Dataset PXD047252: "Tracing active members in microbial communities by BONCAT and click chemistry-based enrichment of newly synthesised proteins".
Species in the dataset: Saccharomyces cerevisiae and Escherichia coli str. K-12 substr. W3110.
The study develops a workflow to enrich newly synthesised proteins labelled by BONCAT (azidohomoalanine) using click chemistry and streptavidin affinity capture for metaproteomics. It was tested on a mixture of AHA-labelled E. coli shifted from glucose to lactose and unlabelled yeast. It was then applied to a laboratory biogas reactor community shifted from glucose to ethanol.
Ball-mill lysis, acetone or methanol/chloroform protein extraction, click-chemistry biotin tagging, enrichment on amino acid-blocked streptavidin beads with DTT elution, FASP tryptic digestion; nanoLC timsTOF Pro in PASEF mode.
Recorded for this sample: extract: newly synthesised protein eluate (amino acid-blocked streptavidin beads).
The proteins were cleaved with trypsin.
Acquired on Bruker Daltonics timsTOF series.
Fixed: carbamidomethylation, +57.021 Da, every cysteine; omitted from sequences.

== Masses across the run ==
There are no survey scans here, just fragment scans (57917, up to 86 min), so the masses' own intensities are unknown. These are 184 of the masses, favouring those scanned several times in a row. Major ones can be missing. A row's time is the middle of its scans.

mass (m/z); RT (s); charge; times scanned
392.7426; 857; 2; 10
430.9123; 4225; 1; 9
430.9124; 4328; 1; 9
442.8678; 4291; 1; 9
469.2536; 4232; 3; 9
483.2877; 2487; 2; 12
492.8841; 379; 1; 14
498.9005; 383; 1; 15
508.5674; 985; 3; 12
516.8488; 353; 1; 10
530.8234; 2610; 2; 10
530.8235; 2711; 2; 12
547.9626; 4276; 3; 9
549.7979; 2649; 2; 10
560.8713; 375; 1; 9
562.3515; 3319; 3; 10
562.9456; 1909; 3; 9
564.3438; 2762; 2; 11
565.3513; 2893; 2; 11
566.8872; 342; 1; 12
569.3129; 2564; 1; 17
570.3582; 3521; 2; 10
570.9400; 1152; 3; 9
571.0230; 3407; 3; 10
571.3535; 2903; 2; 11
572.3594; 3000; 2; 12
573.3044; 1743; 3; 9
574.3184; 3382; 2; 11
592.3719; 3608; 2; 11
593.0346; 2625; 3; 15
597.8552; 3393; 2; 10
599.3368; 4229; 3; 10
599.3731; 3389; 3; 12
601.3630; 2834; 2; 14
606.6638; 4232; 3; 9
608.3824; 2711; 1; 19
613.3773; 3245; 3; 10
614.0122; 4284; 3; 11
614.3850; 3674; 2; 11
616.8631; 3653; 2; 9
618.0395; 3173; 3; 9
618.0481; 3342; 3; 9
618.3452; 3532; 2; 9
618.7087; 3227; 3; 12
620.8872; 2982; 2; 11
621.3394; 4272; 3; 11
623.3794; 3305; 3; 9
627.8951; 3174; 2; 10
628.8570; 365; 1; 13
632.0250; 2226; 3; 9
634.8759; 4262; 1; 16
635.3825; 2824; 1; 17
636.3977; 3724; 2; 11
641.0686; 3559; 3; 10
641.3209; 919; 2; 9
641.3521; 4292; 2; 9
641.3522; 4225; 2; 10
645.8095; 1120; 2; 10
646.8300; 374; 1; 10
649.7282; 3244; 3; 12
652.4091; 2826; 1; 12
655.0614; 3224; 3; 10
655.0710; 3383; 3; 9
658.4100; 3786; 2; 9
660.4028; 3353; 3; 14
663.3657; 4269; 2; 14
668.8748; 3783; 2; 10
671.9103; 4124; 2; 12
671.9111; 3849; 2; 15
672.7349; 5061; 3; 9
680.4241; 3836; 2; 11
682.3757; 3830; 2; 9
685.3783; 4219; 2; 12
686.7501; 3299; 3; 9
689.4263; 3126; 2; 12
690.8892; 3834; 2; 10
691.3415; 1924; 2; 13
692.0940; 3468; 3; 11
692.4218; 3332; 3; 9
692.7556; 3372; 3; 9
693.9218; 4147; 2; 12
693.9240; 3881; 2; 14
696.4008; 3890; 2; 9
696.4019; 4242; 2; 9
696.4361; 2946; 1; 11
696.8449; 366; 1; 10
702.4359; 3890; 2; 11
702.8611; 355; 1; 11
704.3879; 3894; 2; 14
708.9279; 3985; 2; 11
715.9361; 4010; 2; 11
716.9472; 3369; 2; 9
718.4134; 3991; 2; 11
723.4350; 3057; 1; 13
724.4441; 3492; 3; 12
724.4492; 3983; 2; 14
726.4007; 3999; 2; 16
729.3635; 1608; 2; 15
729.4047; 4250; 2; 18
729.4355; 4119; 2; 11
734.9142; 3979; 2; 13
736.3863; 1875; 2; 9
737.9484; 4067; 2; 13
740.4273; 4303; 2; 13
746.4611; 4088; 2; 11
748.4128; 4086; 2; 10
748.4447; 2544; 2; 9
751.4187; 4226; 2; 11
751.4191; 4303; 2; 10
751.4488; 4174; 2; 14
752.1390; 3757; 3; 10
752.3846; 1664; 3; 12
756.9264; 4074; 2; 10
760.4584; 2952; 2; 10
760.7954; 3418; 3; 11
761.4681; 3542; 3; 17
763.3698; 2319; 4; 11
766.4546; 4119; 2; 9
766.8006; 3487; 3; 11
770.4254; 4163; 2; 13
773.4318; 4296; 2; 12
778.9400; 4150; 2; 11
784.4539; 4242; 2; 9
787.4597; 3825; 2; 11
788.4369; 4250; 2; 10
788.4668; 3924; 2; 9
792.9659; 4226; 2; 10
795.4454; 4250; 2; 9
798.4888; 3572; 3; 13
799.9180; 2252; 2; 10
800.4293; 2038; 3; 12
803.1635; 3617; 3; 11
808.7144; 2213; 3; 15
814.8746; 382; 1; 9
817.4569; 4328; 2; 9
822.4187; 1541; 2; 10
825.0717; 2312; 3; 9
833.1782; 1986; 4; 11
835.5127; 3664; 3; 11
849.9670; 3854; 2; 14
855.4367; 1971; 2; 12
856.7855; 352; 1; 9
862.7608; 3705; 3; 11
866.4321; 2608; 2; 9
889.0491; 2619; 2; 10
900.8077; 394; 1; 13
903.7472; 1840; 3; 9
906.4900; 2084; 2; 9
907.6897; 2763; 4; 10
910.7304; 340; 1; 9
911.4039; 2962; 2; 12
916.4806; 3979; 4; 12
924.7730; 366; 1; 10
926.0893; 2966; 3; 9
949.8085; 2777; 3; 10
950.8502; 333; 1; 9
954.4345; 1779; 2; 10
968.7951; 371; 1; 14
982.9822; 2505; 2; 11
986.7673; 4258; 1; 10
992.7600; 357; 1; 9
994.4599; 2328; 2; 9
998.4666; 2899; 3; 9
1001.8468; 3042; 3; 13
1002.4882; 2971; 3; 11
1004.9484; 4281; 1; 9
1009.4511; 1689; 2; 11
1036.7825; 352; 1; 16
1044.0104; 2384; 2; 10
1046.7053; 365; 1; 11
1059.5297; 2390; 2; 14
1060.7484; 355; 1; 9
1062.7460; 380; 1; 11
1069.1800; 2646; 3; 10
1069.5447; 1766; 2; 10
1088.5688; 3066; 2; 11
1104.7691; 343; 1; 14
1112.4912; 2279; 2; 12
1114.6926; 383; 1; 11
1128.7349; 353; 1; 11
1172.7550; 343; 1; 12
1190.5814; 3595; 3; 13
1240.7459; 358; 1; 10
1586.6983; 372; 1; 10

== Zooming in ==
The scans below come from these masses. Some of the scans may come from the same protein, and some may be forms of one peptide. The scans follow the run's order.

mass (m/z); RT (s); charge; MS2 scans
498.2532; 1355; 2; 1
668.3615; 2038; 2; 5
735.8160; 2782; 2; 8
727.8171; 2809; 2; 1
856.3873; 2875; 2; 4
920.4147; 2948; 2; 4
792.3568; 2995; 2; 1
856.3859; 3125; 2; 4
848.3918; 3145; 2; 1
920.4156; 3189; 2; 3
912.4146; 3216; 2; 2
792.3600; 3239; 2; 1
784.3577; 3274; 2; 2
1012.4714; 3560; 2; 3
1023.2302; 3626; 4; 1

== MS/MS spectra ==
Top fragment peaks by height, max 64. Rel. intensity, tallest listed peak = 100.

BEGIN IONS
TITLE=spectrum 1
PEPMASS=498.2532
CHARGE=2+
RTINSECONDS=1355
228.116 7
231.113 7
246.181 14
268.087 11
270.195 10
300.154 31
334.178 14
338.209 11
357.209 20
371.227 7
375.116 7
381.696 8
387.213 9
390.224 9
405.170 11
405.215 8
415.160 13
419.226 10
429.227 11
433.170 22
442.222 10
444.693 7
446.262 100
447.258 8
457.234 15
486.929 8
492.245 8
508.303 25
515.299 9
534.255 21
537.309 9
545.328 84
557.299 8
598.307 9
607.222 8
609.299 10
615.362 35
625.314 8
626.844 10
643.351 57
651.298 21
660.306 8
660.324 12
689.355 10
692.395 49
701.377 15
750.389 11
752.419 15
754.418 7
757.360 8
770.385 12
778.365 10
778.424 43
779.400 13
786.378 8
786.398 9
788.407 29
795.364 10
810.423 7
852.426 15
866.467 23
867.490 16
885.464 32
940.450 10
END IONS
Fragment ions: 246.181 [y2] | 446.262 [y4] | 545.328 [y5] | 692.395 [y6] | 390.224 [y7(2+)] | 866.467 [y8] | 357.209 [y3-H2O] | 429.227 [y4-NH3] | 433.170 [b4-H2O] | 300.154 [internal-VAE] | 334.178 [internal-SFV] | 405.215 [internal-SFVA]
Best candidate: ESSFVAEVK 0.99
Protein: Ketol-acid reductoisomerase (NADP(+)) (ilvC, P05793)

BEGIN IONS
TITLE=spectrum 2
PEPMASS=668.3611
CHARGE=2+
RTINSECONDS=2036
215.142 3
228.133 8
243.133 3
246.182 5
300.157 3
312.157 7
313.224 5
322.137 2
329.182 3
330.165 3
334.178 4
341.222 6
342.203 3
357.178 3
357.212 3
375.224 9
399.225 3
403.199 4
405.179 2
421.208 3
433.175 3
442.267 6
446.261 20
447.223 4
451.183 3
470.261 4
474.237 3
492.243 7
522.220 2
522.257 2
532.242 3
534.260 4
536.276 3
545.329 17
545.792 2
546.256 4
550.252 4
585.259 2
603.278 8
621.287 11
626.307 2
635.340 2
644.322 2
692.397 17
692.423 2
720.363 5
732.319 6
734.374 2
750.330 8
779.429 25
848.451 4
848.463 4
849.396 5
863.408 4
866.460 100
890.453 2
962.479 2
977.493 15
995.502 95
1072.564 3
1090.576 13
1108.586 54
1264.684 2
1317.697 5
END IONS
Compared with scan 1, this peptide measures about 340.22 Da heavier. The peaks in common include that scan's y2, y4, y5, y6 and y8.
Fragment ions: 246.182 [y2] | 375.224 [y3] | 446.261 [y4] | 545.329 [y5] | 692.397 [y6] | 779.429 [y7] | 866.460 [y8] | 995.502 [y9] | 1108.586 [y10] | 1264.684 [y12] | 228.133 [b3] | 341.222 [b4] | 470.261 [b5] | 644.322 [b7] | 890.453 [b9] | 357.212 [y3-H2O] | 848.451 [y8-H2O] | 977.493 [y9-H2O] | 1090.576 [y10-H2O] | 545.792 [y10-H2O(2+)] | 626.307 [b7-H2O] | 313.224 [a4] | 442.267 [a5] | 243.133 [internal-LE] | 300.157 [internal-VAE] | 312.157 [internal-LES-H2O] | 322.137 [internal-SSF] | 330.165 [internal-LES] | 334.178 [internal-SFV] | 342.203 [internal-VLE] | 399.225 [internal-GVLE] | 421.208 [internal-SSFV] | 447.223 [internal-FVAE] | 451.183 [internal-ESSF]
Best candidate: AGVLESSFVAEVK 0.99
Protein: Ketol-acid reductoisomerase (NADP(+)) (ilvC, P05793)

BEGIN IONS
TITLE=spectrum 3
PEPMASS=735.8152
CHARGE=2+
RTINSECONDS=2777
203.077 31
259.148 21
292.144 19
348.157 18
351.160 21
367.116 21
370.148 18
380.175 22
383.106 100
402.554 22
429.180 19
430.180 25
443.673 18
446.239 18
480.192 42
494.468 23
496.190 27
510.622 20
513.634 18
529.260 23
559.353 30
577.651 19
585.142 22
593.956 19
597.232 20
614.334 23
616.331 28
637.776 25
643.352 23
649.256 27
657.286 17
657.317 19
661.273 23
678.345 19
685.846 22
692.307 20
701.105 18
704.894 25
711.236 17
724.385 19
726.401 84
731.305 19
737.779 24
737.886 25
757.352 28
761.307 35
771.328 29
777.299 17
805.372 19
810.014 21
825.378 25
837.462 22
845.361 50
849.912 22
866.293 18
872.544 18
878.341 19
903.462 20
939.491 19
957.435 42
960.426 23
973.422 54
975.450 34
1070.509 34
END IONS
Fragment ions: 383.106 [y3] | 496.190 [y4] | 761.307 [b7] | 975.450 [b9] | 692.307 [y6-H2O] | 429.180 [b4-H2O] | 957.435 [b9-H2O] | 1070.509 [b10-H2O]
Best candidate: SDLMGEQTILCGM[Oxidation] 0.35 or SDLM[Oxidation]GEQTILCGM 0.05
The fragments leave the site open.
Protein: Ketol-acid reductoisomerase (NADP(+)) (ilvC, P05793), if the peptide is right

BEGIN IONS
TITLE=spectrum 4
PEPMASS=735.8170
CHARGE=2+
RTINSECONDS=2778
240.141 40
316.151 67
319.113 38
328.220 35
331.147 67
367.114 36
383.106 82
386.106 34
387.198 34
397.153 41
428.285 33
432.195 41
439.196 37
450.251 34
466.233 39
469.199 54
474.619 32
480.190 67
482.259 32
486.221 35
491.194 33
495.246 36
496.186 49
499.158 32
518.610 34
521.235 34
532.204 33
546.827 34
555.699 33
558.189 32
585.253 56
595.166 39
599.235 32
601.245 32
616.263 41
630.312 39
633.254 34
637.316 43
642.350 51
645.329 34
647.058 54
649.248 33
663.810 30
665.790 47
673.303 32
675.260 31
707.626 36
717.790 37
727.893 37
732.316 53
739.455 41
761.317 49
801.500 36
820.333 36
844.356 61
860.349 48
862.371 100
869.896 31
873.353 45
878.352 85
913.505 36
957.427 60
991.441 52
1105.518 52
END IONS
Fragment ions: 367.114 [y3] | 480.190 [y4] | 316.151 [b3] | 649.248 [b6] | 878.352 [b8] | 991.441 [b9] | 585.253 [b6-CH4SO] | 860.349 [b8-H2O]
Best candidate: SDLM[Oxidation]GEQTILCGM 0.50 or SDLMGEQTILCGM[Oxidation] 0.40
The fragments leave the site open.
Protein: Ketol-acid reductoisomerase (NADP(+)) (ilvC, P05793)

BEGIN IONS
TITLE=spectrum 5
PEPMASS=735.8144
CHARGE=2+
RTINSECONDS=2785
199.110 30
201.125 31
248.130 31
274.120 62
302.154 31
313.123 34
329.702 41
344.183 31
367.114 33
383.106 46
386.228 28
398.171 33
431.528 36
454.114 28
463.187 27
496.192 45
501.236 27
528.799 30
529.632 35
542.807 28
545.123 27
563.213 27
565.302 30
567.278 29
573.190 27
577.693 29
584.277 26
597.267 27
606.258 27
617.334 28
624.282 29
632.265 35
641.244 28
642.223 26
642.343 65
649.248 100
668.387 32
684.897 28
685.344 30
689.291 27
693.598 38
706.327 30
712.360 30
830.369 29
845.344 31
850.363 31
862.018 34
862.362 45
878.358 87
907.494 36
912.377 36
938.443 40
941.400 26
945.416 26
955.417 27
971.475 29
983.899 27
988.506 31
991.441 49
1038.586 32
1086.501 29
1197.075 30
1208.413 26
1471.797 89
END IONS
Fragment ions: 367.114 [y3] | 463.187 [b4] | 649.248 [b6] | 878.358 [b8] | 991.441 [b9] | 850.363 [a8]
Best candidate: SDLM[Oxidation]GEQTILCGM 0.75
Protein: Ketol-acid reductoisomerase (NADP(+)) (ilvC, P05793), if the peptide is right

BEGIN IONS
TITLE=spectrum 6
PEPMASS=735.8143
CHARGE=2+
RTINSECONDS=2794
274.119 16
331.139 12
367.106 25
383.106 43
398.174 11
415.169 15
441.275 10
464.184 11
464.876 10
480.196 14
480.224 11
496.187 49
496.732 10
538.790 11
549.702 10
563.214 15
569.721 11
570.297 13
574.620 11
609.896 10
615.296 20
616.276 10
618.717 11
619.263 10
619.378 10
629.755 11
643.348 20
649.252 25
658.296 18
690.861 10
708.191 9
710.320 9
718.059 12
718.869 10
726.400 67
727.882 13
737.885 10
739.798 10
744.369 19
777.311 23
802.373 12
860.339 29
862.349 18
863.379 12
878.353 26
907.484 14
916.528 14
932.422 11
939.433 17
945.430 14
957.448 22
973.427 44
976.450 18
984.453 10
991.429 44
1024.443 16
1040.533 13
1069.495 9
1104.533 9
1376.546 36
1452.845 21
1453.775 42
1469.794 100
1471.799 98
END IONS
Fragment ions: 367.106 [y3] | 480.196 [y4] | 649.252 [b6] | 777.311 [b7] | 878.353 [b8] | 991.429 [b9] | 1104.533 [b10] | 860.339 [b8-H2O] | 973.427 [b9-H2O] | 1040.533 [b10-CH4SO]
Best candidate: SDLM[Oxidation]GEQTILCGM 0.75
Protein: Ketol-acid reductoisomerase (NADP(+)) (ilvC, P05793), if the peptide is right

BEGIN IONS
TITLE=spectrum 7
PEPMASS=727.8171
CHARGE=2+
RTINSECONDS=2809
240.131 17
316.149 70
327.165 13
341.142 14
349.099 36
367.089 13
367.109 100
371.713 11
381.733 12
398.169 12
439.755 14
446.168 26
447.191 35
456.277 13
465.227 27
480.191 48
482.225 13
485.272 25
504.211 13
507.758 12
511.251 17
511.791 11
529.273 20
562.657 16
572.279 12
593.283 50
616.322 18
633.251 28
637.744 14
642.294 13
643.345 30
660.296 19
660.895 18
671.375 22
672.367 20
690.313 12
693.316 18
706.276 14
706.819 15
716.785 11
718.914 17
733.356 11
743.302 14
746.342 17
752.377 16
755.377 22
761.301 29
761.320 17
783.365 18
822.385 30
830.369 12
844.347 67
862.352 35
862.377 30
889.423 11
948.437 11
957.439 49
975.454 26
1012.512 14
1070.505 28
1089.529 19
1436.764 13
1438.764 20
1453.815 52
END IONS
Fragment ions: 367.109 [y3] | 480.191 [y4] | 593.283 [y5] | 822.385 [y7] | 316.149 [b3] | 447.191 [b4] | 504.211 [b5] | 633.251 [b6] | 761.320 [b7] | 862.352 [b8] | 975.454 [b9] | 349.099 [y3-H2O] | 743.302 [b7-H2O] | 844.347 [b8-H2O] | 957.439 [b9-H2O] | 1070.505 [b10-H2O] | 446.168 [internal-MGEQ] | 456.277 [internal-QTIL]
Best candidate: SDLMGEQTILCGM 0.99
Protein: Ketol-acid reductoisomerase (NADP(+)) (ilvC, P05793)

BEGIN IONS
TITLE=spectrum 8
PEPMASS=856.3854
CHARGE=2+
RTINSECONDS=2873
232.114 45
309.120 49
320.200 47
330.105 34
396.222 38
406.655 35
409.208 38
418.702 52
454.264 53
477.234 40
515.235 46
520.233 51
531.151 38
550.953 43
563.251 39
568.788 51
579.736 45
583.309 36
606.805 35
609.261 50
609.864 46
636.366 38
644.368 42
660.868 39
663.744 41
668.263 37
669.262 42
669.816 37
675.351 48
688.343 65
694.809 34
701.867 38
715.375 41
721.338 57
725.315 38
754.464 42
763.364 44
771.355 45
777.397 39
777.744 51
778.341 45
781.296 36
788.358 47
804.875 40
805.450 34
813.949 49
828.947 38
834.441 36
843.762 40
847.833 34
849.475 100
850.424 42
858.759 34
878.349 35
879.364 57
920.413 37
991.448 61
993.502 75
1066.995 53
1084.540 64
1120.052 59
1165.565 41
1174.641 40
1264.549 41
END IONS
Fragment ions: 721.338 [y6] | 878.349 [b8] | 991.448 [b9] | 1264.549 [b11]
Best candidate: SDLM[Oxidation]GEQTILCGMLQ 0.30
Protein: Ketol-acid reductoisomerase (NADP(+)) (ilvC, P05793), if the peptide is right

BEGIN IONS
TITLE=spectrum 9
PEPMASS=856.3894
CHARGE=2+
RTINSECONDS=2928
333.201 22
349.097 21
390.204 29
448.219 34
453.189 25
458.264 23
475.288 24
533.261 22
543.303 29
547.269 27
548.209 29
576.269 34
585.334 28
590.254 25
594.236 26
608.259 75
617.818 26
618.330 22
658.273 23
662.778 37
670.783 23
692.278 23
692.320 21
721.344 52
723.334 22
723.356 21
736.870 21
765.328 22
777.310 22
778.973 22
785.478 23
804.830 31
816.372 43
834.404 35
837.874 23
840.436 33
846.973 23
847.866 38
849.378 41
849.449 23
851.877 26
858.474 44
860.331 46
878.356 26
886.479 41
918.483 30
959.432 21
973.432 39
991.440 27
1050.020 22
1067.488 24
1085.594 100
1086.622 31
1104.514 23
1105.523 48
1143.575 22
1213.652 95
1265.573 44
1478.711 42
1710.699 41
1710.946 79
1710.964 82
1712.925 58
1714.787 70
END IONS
Fragment ions: 448.219 [y4] | 608.259 [y5] | 721.344 [y6] | 777.310 [b7] | 878.356 [b8] | 991.440 [b9] | 1104.514 [b10] | 860.331 [b8-H2O] | 973.432 [b9-H2O] | 847.866 [parent-NH3(2+)]
Best candidate: SDLM[Oxidation]GEQTILCGMLQ 0.85
Protein: Ketol-acid reductoisomerase (NADP(+)) (ilvC, P05793)

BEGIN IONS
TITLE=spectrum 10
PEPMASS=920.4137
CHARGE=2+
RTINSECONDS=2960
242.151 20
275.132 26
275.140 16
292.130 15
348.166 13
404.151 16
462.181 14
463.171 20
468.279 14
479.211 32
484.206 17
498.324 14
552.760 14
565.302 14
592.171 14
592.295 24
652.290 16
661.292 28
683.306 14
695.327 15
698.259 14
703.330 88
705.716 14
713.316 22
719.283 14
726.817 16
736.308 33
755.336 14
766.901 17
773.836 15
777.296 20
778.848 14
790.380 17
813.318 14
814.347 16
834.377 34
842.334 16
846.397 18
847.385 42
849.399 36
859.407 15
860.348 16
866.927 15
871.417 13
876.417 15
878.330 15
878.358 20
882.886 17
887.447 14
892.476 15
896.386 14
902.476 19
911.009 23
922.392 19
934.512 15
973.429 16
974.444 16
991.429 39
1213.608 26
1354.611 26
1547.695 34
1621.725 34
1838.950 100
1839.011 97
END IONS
Relative to scan 9, the neutral mass is about 128.05 Da heavier. Shared peaks include that scan's b7, b8 and b9. Moved by the same mass: that scan's y5 to 736.308 (y7 here), y6 to 849.399 (y8 here).
Fragment ions: 275.132 [y3] | 736.308 [y7] | 849.399 [y8] | 777.296 [b7] | 878.358 [b8] | 991.429 [b9] | 719.283 [y7-NH3] | 814.347 [b8-CH4SO] | 860.348 [b8-H2O] | 973.429 [b9-H2O] | 1547.695 [b14-H2O]
Best candidate: SDLM[Oxidation]GEQTILCGMLQAG 0.90
Protein: Ketol-acid reductoisomerase (NADP(+)) (ilvC, P05793)

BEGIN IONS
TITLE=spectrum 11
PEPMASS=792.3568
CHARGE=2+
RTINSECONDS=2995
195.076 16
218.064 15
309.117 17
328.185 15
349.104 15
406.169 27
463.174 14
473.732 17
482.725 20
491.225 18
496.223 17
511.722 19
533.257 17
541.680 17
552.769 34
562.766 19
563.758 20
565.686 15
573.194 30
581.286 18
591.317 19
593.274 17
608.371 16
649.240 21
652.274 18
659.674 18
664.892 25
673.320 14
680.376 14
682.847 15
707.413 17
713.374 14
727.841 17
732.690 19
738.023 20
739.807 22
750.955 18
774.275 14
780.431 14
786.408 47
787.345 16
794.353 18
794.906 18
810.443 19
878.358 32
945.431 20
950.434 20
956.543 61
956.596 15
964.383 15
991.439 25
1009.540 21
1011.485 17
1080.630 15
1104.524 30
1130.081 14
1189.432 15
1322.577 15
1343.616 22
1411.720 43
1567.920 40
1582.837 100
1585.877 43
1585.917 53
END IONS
Compared with scan 9, this peptide measures about 128.07 Da lighter. Recurring here: scan 9's b8, b9 and b10. Shifted by that mass: scan 9's b7 to 649.240 (b6 here), y6 to 593.274 (y5 here).
Fragment ions: 593.274 [y5] | 649.240 [b6] | 878.358 [b8] | 991.439 [b9] | 1104.524 [b10]
Best candidate: SDLM[Oxidation]GEQTILCGML 0.60
Protein: Ketol-acid reductoisomerase (NADP(+)) (ilvC, P05793), if the peptide is right

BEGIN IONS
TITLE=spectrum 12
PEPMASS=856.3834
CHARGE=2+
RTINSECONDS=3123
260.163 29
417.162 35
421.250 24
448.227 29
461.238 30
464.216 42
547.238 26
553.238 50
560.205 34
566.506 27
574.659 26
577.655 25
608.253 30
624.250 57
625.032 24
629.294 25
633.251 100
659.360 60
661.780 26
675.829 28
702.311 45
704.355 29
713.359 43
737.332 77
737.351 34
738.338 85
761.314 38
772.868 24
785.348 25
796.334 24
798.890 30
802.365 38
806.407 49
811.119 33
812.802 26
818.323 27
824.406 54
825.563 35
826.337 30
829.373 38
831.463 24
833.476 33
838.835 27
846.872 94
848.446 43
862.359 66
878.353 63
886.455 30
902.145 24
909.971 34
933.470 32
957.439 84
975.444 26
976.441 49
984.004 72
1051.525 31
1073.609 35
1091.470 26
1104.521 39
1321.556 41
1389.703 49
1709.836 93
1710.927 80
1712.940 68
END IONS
Compared with scan 7, the neutral mass is about 257.13 Da heavier. Shared peaks include scan 7's b6, b7, b8 and b9. Moved by the same mass: scan 7's y3 to 624.250 (y5 here), y4 to 737.332 (y6 here).
Fragment ions: 260.163 [y2] | 464.216 [y4] | 624.250 [y5] | 737.332 [y6] | 633.251 [b6] | 761.314 [b7] | 862.359 [b8] | 975.444 [b9] | 957.439 [b9-H2O]
Best candidate: SDLMGEQTILCGM[Oxidation]LQ 0.99
Protein: Ketol-acid reductoisomerase (NADP(+)) (ilvC, P05793)

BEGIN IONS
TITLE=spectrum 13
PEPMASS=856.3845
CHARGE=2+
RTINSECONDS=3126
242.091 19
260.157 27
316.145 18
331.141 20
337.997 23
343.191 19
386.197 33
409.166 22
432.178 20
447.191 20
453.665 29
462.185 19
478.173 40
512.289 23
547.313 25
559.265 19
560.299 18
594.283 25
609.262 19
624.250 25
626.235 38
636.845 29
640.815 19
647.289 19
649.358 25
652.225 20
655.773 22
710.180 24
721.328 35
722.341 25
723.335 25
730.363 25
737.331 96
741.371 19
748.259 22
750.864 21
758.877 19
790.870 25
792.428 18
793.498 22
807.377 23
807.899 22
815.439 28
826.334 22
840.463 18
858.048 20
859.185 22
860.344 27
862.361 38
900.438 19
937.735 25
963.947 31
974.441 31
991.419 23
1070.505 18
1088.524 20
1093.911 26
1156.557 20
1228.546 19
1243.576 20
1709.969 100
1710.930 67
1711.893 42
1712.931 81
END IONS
Same precursor as scan 12 and at about the same time. The peaks in common include that scan's b8, y2, y5 and y6.
Fragment ions: 260.157 [y2] | 624.250 [y5] | 737.331 [y6] | 316.145 [b3] | 447.191 [b4] | 862.361 [b8] | 1088.524 [b10] | 1070.505 [b10-H2O]
Best candidate: SDLMGEQTILCGM[Oxidation]LQ 0.70
Protein: Ketol-acid reductoisomerase (NADP(+)) (ilvC, P05793), if the peptide is right

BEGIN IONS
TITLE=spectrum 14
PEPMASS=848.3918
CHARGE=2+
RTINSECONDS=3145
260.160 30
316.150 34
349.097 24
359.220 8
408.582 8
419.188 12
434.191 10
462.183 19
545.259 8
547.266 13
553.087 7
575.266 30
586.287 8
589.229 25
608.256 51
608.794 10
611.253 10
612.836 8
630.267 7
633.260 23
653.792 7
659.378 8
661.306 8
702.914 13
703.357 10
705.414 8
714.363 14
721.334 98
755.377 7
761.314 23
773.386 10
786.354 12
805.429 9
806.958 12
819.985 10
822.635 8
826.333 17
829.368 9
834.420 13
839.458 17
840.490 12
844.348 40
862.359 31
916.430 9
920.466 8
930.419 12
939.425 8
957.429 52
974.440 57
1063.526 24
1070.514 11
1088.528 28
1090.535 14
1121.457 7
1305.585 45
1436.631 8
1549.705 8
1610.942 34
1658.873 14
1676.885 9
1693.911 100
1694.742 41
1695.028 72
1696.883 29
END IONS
Compared with scan 12, this peptide measures about 15.98 Da lighter. Shared peaks include scan 12's b6, b7, b8 and y2. Moved by the same mass: that scan's y5 to 608.256, y6 to 721.334.
Fragment ions: 260.160 [y2] | 608.256 [y5] | 721.334 [y6] | 834.420 [y7] | 1063.526 [y9] | 316.150 [b3] | 633.260 [b6] | 761.314 [b7] | 862.359 [b8] | 1088.528 [b10] | 1305.585 [b12] | 1436.631 [b13] | 1549.705 [b14] | 844.348 [b8-H2O] | 957.429 [b9-H2O] | 1070.514 [b10-H2O] | 349.097 [internal-CGM] | 462.183 [internal-LCGM]
Best candidate: SDLMGEQTILCGMLQ 0.99
Protein: Ketol-acid reductoisomerase (NADP(+)) (ilvC, P05793)

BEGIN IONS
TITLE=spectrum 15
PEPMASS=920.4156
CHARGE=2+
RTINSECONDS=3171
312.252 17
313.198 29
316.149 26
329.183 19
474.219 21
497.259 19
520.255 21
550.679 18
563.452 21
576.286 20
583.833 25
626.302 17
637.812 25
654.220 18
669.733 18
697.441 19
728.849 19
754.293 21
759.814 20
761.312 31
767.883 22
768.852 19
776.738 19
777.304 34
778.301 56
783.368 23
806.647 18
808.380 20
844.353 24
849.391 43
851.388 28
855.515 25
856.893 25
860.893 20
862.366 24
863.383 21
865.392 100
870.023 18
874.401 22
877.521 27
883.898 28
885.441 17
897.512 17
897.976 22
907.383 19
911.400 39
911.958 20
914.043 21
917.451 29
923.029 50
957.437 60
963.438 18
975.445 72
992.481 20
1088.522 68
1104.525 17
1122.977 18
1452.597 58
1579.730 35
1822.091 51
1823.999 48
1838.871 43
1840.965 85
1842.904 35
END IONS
Against scan 12, the neutral mass is about 128.06 Da heavier. Recurring here: that scan's b7, b8 and b9. Shifted by that mass: that scan's y6 to 865.392 (y8 here).
Fragment ions: 865.392 [y8] | 316.149 [b3] | 761.312 [b7] | 862.366 [b8] | 975.445 [b9] | 1088.522 [b10] | 1452.597 [b13] | 844.353 [b8-H2O] | 957.437 [b9-H2O] | 911.400 [parent-H2O(2+)]
Best candidate: SDLMGEQTILCGM[Oxidation]LQAG 0.90
Protein: Ketol-acid reductoisomerase (NADP(+)) (ilvC, P05793)

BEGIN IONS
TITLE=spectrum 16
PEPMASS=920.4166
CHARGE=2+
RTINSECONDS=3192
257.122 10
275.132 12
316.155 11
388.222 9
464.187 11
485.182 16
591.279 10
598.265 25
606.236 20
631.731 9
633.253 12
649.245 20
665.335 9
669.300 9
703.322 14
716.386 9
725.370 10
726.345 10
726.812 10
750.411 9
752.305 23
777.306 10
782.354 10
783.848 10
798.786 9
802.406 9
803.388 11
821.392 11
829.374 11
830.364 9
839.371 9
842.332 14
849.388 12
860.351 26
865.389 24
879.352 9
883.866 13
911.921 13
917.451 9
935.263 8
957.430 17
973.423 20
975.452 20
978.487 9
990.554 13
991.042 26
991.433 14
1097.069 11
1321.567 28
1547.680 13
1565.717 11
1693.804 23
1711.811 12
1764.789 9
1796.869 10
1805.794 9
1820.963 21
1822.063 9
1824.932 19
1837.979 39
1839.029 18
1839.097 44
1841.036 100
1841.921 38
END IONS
Same precursor as scan 10, but 4 min later. Shared peaks include scan 10's b7, b9, y3 and y8.
Fragment ions: 275.132 [y3] | 388.222 [y4] | 849.388 [y8] | 316.155 [b3] | 649.245 [b6] | 777.306 [b7] | 991.433 [b9] | 1321.567 [b12] | 1565.717 [b14] | 1764.789 [b16] | 257.122 [y3-H2O] | 860.351 [b8-H2O] | 973.423 [b9-H2O] | 1547.680 [b14-H2O]
Best candidate: SDLM[Oxidation]GEQTILCGMLQAG 0.98
Protein: Ketol-acid reductoisomerase (NADP(+)) (ilvC, P05793)

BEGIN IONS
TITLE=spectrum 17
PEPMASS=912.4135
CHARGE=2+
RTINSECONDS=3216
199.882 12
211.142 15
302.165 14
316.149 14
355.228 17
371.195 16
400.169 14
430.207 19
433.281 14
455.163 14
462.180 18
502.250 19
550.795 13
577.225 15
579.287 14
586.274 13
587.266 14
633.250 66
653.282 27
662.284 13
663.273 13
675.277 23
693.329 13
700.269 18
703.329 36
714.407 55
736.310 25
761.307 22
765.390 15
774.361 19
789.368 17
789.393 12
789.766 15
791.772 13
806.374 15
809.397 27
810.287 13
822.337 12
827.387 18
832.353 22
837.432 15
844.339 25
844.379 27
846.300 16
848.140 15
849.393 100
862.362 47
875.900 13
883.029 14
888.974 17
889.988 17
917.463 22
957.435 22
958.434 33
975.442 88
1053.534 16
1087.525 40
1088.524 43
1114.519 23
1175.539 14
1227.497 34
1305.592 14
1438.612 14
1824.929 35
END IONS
Compared with scan 10, the neutral mass is about 16.00 Da lighter. The peaks in common include scan 10's y7 and y8. Shifted by that mass: scan 10's b7 to 761.307, b8 to 862.362, b9 to 975.442.
Fragment ions: 736.310 [y7] | 849.393 [y8] | 316.149 [b3] | 633.250 [b6] | 761.307 [b7] | 862.362 [b8] | 975.442 [b9] | 1088.524 [b10] | 1305.592 [b12] | 371.195 [y4-NH3] | 844.339 [b8-H2O] | 957.435 [b9-H2O] | 430.207 [internal-GMLQ] | 462.180 [internal-LCGM]
Best candidate: SDLMGEQTILCGMLQAG 0.90
Protein: Ketol-acid reductoisomerase (NADP(+)) (ilvC, P05793)

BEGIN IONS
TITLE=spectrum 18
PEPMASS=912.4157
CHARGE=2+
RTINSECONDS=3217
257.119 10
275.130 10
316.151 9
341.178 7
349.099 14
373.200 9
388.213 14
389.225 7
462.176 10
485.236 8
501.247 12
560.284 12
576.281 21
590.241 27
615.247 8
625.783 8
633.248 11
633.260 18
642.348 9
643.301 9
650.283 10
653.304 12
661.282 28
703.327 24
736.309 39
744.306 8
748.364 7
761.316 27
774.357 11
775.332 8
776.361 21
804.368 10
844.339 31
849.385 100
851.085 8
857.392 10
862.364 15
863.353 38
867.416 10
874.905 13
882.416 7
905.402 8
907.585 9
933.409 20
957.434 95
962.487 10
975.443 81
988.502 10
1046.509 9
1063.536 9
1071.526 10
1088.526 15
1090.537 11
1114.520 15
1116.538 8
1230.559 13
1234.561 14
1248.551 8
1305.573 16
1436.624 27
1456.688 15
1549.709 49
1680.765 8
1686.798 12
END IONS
Same precursor as scan 17 and at about the same time. Recurring here: that scan's b6, b7, b8, b9, b10, b12, y7 and y8.
Fragment ions: 275.130 [y3] | 388.213 [y4] | 576.281 [y6] | 736.309 [y7] | 849.385 [y8] | 962.487 [y9] | 1063.536 [y10] | 316.151 [b3] | 633.260 [b6] | 761.316 [b7] | 862.364 [b8] | 975.443 [b9] | 1088.526 [b10] | 1248.551 [b11] | 1305.573 [b12] | 1436.624 [b13] | 1549.709 [b14] | 1046.509 [y10-NH3] | 615.247 [b6-H2O] | 844.339 [b8-H2O] | 957.434 [b9-H2O] | 1230.559 [b11-H2O] | 349.099 [internal-CGM]
Best candidate: SDLMGEQTILCGMLQAG 0.99
Protein: Ketol-acid reductoisomerase (NADP(+)) (ilvC, P05793)

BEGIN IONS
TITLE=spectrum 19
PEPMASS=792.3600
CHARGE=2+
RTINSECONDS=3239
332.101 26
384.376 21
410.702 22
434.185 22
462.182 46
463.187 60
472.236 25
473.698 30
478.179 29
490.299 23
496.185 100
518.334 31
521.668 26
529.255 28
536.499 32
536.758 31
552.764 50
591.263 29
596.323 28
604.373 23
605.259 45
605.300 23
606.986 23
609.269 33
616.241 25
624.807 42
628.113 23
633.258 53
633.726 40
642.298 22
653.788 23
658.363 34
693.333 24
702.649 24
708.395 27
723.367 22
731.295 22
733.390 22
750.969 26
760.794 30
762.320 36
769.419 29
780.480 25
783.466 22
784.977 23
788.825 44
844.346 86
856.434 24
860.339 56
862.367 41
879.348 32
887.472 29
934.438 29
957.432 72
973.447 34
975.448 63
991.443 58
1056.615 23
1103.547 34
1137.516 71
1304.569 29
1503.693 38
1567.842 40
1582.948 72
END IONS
Relative to scan 12, the neutral mass is about 128.05 Da lighter. Shared peaks include that scan's b6, b8 and b9.
Fragment ions: 496.185 [y4] | 609.269 [y5] | 1137.516 [y10] | 633.258 [b6] | 862.367 [b8] | 975.448 [b9] | 478.179 [y4-H2O] | 934.438 [y8-NH3] | 844.346 [b8-H2O] | 957.432 [b9-H2O] | 605.259 [a6] | 472.236 [internal-EQTI]
Best candidate: SDLMGEQTILCGM[Oxidation]L 0.85
Protein: Ketol-acid reductoisomerase (NADP(+)) (ilvC, P05793)

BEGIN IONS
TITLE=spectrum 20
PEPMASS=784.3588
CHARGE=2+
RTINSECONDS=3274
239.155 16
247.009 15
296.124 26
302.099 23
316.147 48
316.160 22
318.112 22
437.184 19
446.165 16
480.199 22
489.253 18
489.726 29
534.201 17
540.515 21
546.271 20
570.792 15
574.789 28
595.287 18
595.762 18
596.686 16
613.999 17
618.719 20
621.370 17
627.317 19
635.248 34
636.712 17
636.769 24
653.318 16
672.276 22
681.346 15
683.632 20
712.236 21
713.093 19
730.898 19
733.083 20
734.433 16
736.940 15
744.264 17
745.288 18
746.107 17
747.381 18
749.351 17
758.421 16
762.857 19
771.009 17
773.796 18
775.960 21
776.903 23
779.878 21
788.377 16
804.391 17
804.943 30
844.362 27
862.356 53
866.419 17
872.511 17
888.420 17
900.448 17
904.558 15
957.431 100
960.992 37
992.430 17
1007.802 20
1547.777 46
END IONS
Compared with scan 7, this peptide measures about 113.08 Da heavier. The peaks in common include scan 7's b3 and b8. Moved by the same mass: that scan's y3 to 480.199 (y4 here).
Fragment ions: 480.199 [y4] | 316.147 [b3] | 862.356 [b8] | 844.362 [b8-H2O] | 957.431 [b9-H2O]
Best candidate: SDLMGEQTILCGML 0.60
Protein: Ketol-acid reductoisomerase (NADP(+)) (ilvC, P05793), if the peptide is right

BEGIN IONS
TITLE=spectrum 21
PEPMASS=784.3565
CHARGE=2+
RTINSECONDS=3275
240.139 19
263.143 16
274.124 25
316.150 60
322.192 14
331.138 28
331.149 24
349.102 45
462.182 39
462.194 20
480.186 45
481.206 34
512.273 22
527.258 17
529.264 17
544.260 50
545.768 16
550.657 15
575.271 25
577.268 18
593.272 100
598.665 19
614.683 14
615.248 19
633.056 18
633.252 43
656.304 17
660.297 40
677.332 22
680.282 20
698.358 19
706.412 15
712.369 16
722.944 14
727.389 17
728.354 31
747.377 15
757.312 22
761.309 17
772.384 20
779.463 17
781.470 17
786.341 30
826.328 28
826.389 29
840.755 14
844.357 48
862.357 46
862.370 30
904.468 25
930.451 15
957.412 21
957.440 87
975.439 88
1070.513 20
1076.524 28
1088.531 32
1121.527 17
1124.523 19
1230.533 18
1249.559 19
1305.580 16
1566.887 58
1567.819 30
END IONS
Against scan 19, the neutral mass is about 16.01 Da lighter. The peaks in common include scan 19's b6, b8 and b9. Shifted by that mass: that scan's y4 to 480.186, y5 to 593.272, y10 to 1121.527.
Fragment ions: 263.143 [y2] | 480.186 [y4] | 593.272 [y5] | 1121.527 [y10] | 316.150 [b3] | 633.252 [b6] | 761.309 [b7] | 862.357 [b8] | 975.439 [b9] | 1088.531 [b10] | 1305.580 [b12] | 462.182 [y4-H2O] | 615.248 [b6-H2O] | 844.357 [b8-H2O] | 957.440 [b9-H2O] | 1070.513 [b10-H2O] | 1230.533 [b11-H2O]
Best candidate: SDLMGEQTILCGML 0.99
Protein: Ketol-acid reductoisomerase (NADP(+)) (ilvC, P05793)

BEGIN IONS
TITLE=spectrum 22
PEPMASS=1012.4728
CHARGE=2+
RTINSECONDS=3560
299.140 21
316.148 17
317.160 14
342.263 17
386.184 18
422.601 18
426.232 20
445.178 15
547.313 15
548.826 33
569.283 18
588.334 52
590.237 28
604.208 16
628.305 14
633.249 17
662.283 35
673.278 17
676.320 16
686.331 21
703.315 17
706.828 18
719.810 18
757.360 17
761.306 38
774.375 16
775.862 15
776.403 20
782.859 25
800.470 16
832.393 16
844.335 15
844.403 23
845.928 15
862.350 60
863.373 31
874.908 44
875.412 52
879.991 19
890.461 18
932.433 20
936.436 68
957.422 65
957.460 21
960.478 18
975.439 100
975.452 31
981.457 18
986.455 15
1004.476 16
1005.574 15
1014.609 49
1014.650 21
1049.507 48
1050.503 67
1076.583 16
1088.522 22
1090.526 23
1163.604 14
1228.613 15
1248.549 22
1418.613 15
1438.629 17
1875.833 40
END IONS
Against scan 18, the neutral mass is about 200.11 Da heavier. Shared peaks include scan 18's b3, b6, b7, b8, b9, b10 and b11. Moved by the same mass: scan 18's y4 to 588.334 (y6 here), y6 to 776.403 (y8 here), y7 to 936.436 (y9 here), y8 to 1049.507 (y10 here).
Fragment ions: 588.334 [y6] | 776.403 [y8] | 936.436 [y9] | 1049.507 [y10] | 316.148 [b3] | 633.249 [b6] | 761.306 [b7] | 862.350 [b8] | 975.439 [b9] | 1088.522 [b10] | 1248.549 [b11] | 844.335 [b8-H2O] | 957.422 [b9-H2O] | 1418.613 [b13-H2O] | 1875.833 [b18-NH3]
Best candidate: SDLMGEQTILCGMLQAGSL 0.90
Protein: Ketol-acid reductoisomerase (NADP(+)) (ilvC, P05793)

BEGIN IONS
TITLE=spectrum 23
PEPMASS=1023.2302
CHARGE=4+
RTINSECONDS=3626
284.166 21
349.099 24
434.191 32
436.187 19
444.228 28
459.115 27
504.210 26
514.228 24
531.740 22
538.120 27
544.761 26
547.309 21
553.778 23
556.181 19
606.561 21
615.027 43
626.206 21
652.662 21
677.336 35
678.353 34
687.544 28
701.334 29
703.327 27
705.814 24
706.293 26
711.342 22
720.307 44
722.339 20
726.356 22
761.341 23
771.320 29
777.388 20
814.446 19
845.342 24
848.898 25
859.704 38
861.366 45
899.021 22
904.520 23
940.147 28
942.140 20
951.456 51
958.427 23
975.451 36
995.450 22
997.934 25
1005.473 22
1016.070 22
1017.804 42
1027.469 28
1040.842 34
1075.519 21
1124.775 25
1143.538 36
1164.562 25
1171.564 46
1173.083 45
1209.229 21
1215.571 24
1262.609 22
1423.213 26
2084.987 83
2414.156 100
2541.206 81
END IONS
Fragment ions: 678.353 [y6] | 951.456 [y9] | 711.342 [y13(2+)] | 2084.987 [y18] | 1171.564 [y21(2+)] | 2541.206 [y23] | 504.210 [b5] | 975.451 [b9] | 531.740 [y10-H2O(2+)] | 1262.609 [y23-NH3(2+)] | 845.342 [b8-NH3] | 958.427 [b9-NH3] | 349.099 [internal-CGM] | 444.228 [internal-ILCG]
Best candidate: SDLMGEQTILCGMLQAGSLLCFDKLVEEGTDPAYAEK 0.60
Protein: Ketol-acid reductoisomerase (NADP(+)) (ilvC, P05793), if the peptide is right

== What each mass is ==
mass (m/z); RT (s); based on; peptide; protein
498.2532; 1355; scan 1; ESSFVAEVK; ilvC
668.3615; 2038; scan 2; AGVLESSFVAEVK; ilvC
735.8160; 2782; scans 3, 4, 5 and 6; SDLM[Oxidation]GEQTILCGM (uncertain); ilvC, if the peptide is right
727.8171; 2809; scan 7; SDLMGEQTILCGM; ilvC
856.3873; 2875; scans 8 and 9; SDLM[Oxidation]GEQTILCGMLQ; ilvC
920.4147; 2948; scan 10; SDLM[Oxidation]GEQTILCGMLQAG; ilvC
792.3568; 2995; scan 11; SDLM[Oxidation]GEQTILCGML (uncertain); ilvC, if the peptide is right
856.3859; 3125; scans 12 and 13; SDLMGEQTILCGM[Oxidation]LQ; ilvC
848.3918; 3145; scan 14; SDLMGEQTILCGMLQ; ilvC
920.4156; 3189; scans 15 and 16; SDLM[Oxidation]GEQTILCGMLQAG; ilvC
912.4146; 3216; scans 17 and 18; SDLMGEQTILCGMLQAG; ilvC
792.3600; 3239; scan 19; SDLMGEQTILCGM[Oxidation]L; ilvC
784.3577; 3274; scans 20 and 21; SDLMGEQTILCGML; ilvC
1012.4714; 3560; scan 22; SDLMGEQTILCGMLQAGSL; ilvC
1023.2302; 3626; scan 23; SDLMGEQTILCGMLQAGSLLCFDKLVEEGTDPAYAEK (uncertain); ilvC, if the peptide is right

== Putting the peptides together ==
- Scans 1, 2, 4, 7, 9, 10, 12, 14, 15, 16, 17, 18, 19, 21 and 22: 7 peptides of Ketol-acid reductoisomerase (NADP(+)) (ilvC, P05793). These scans cover residues 203-234 of its 491 residues. Scans 3, 5, 6, 8, 11, 13, 20 and 23 may belong here too.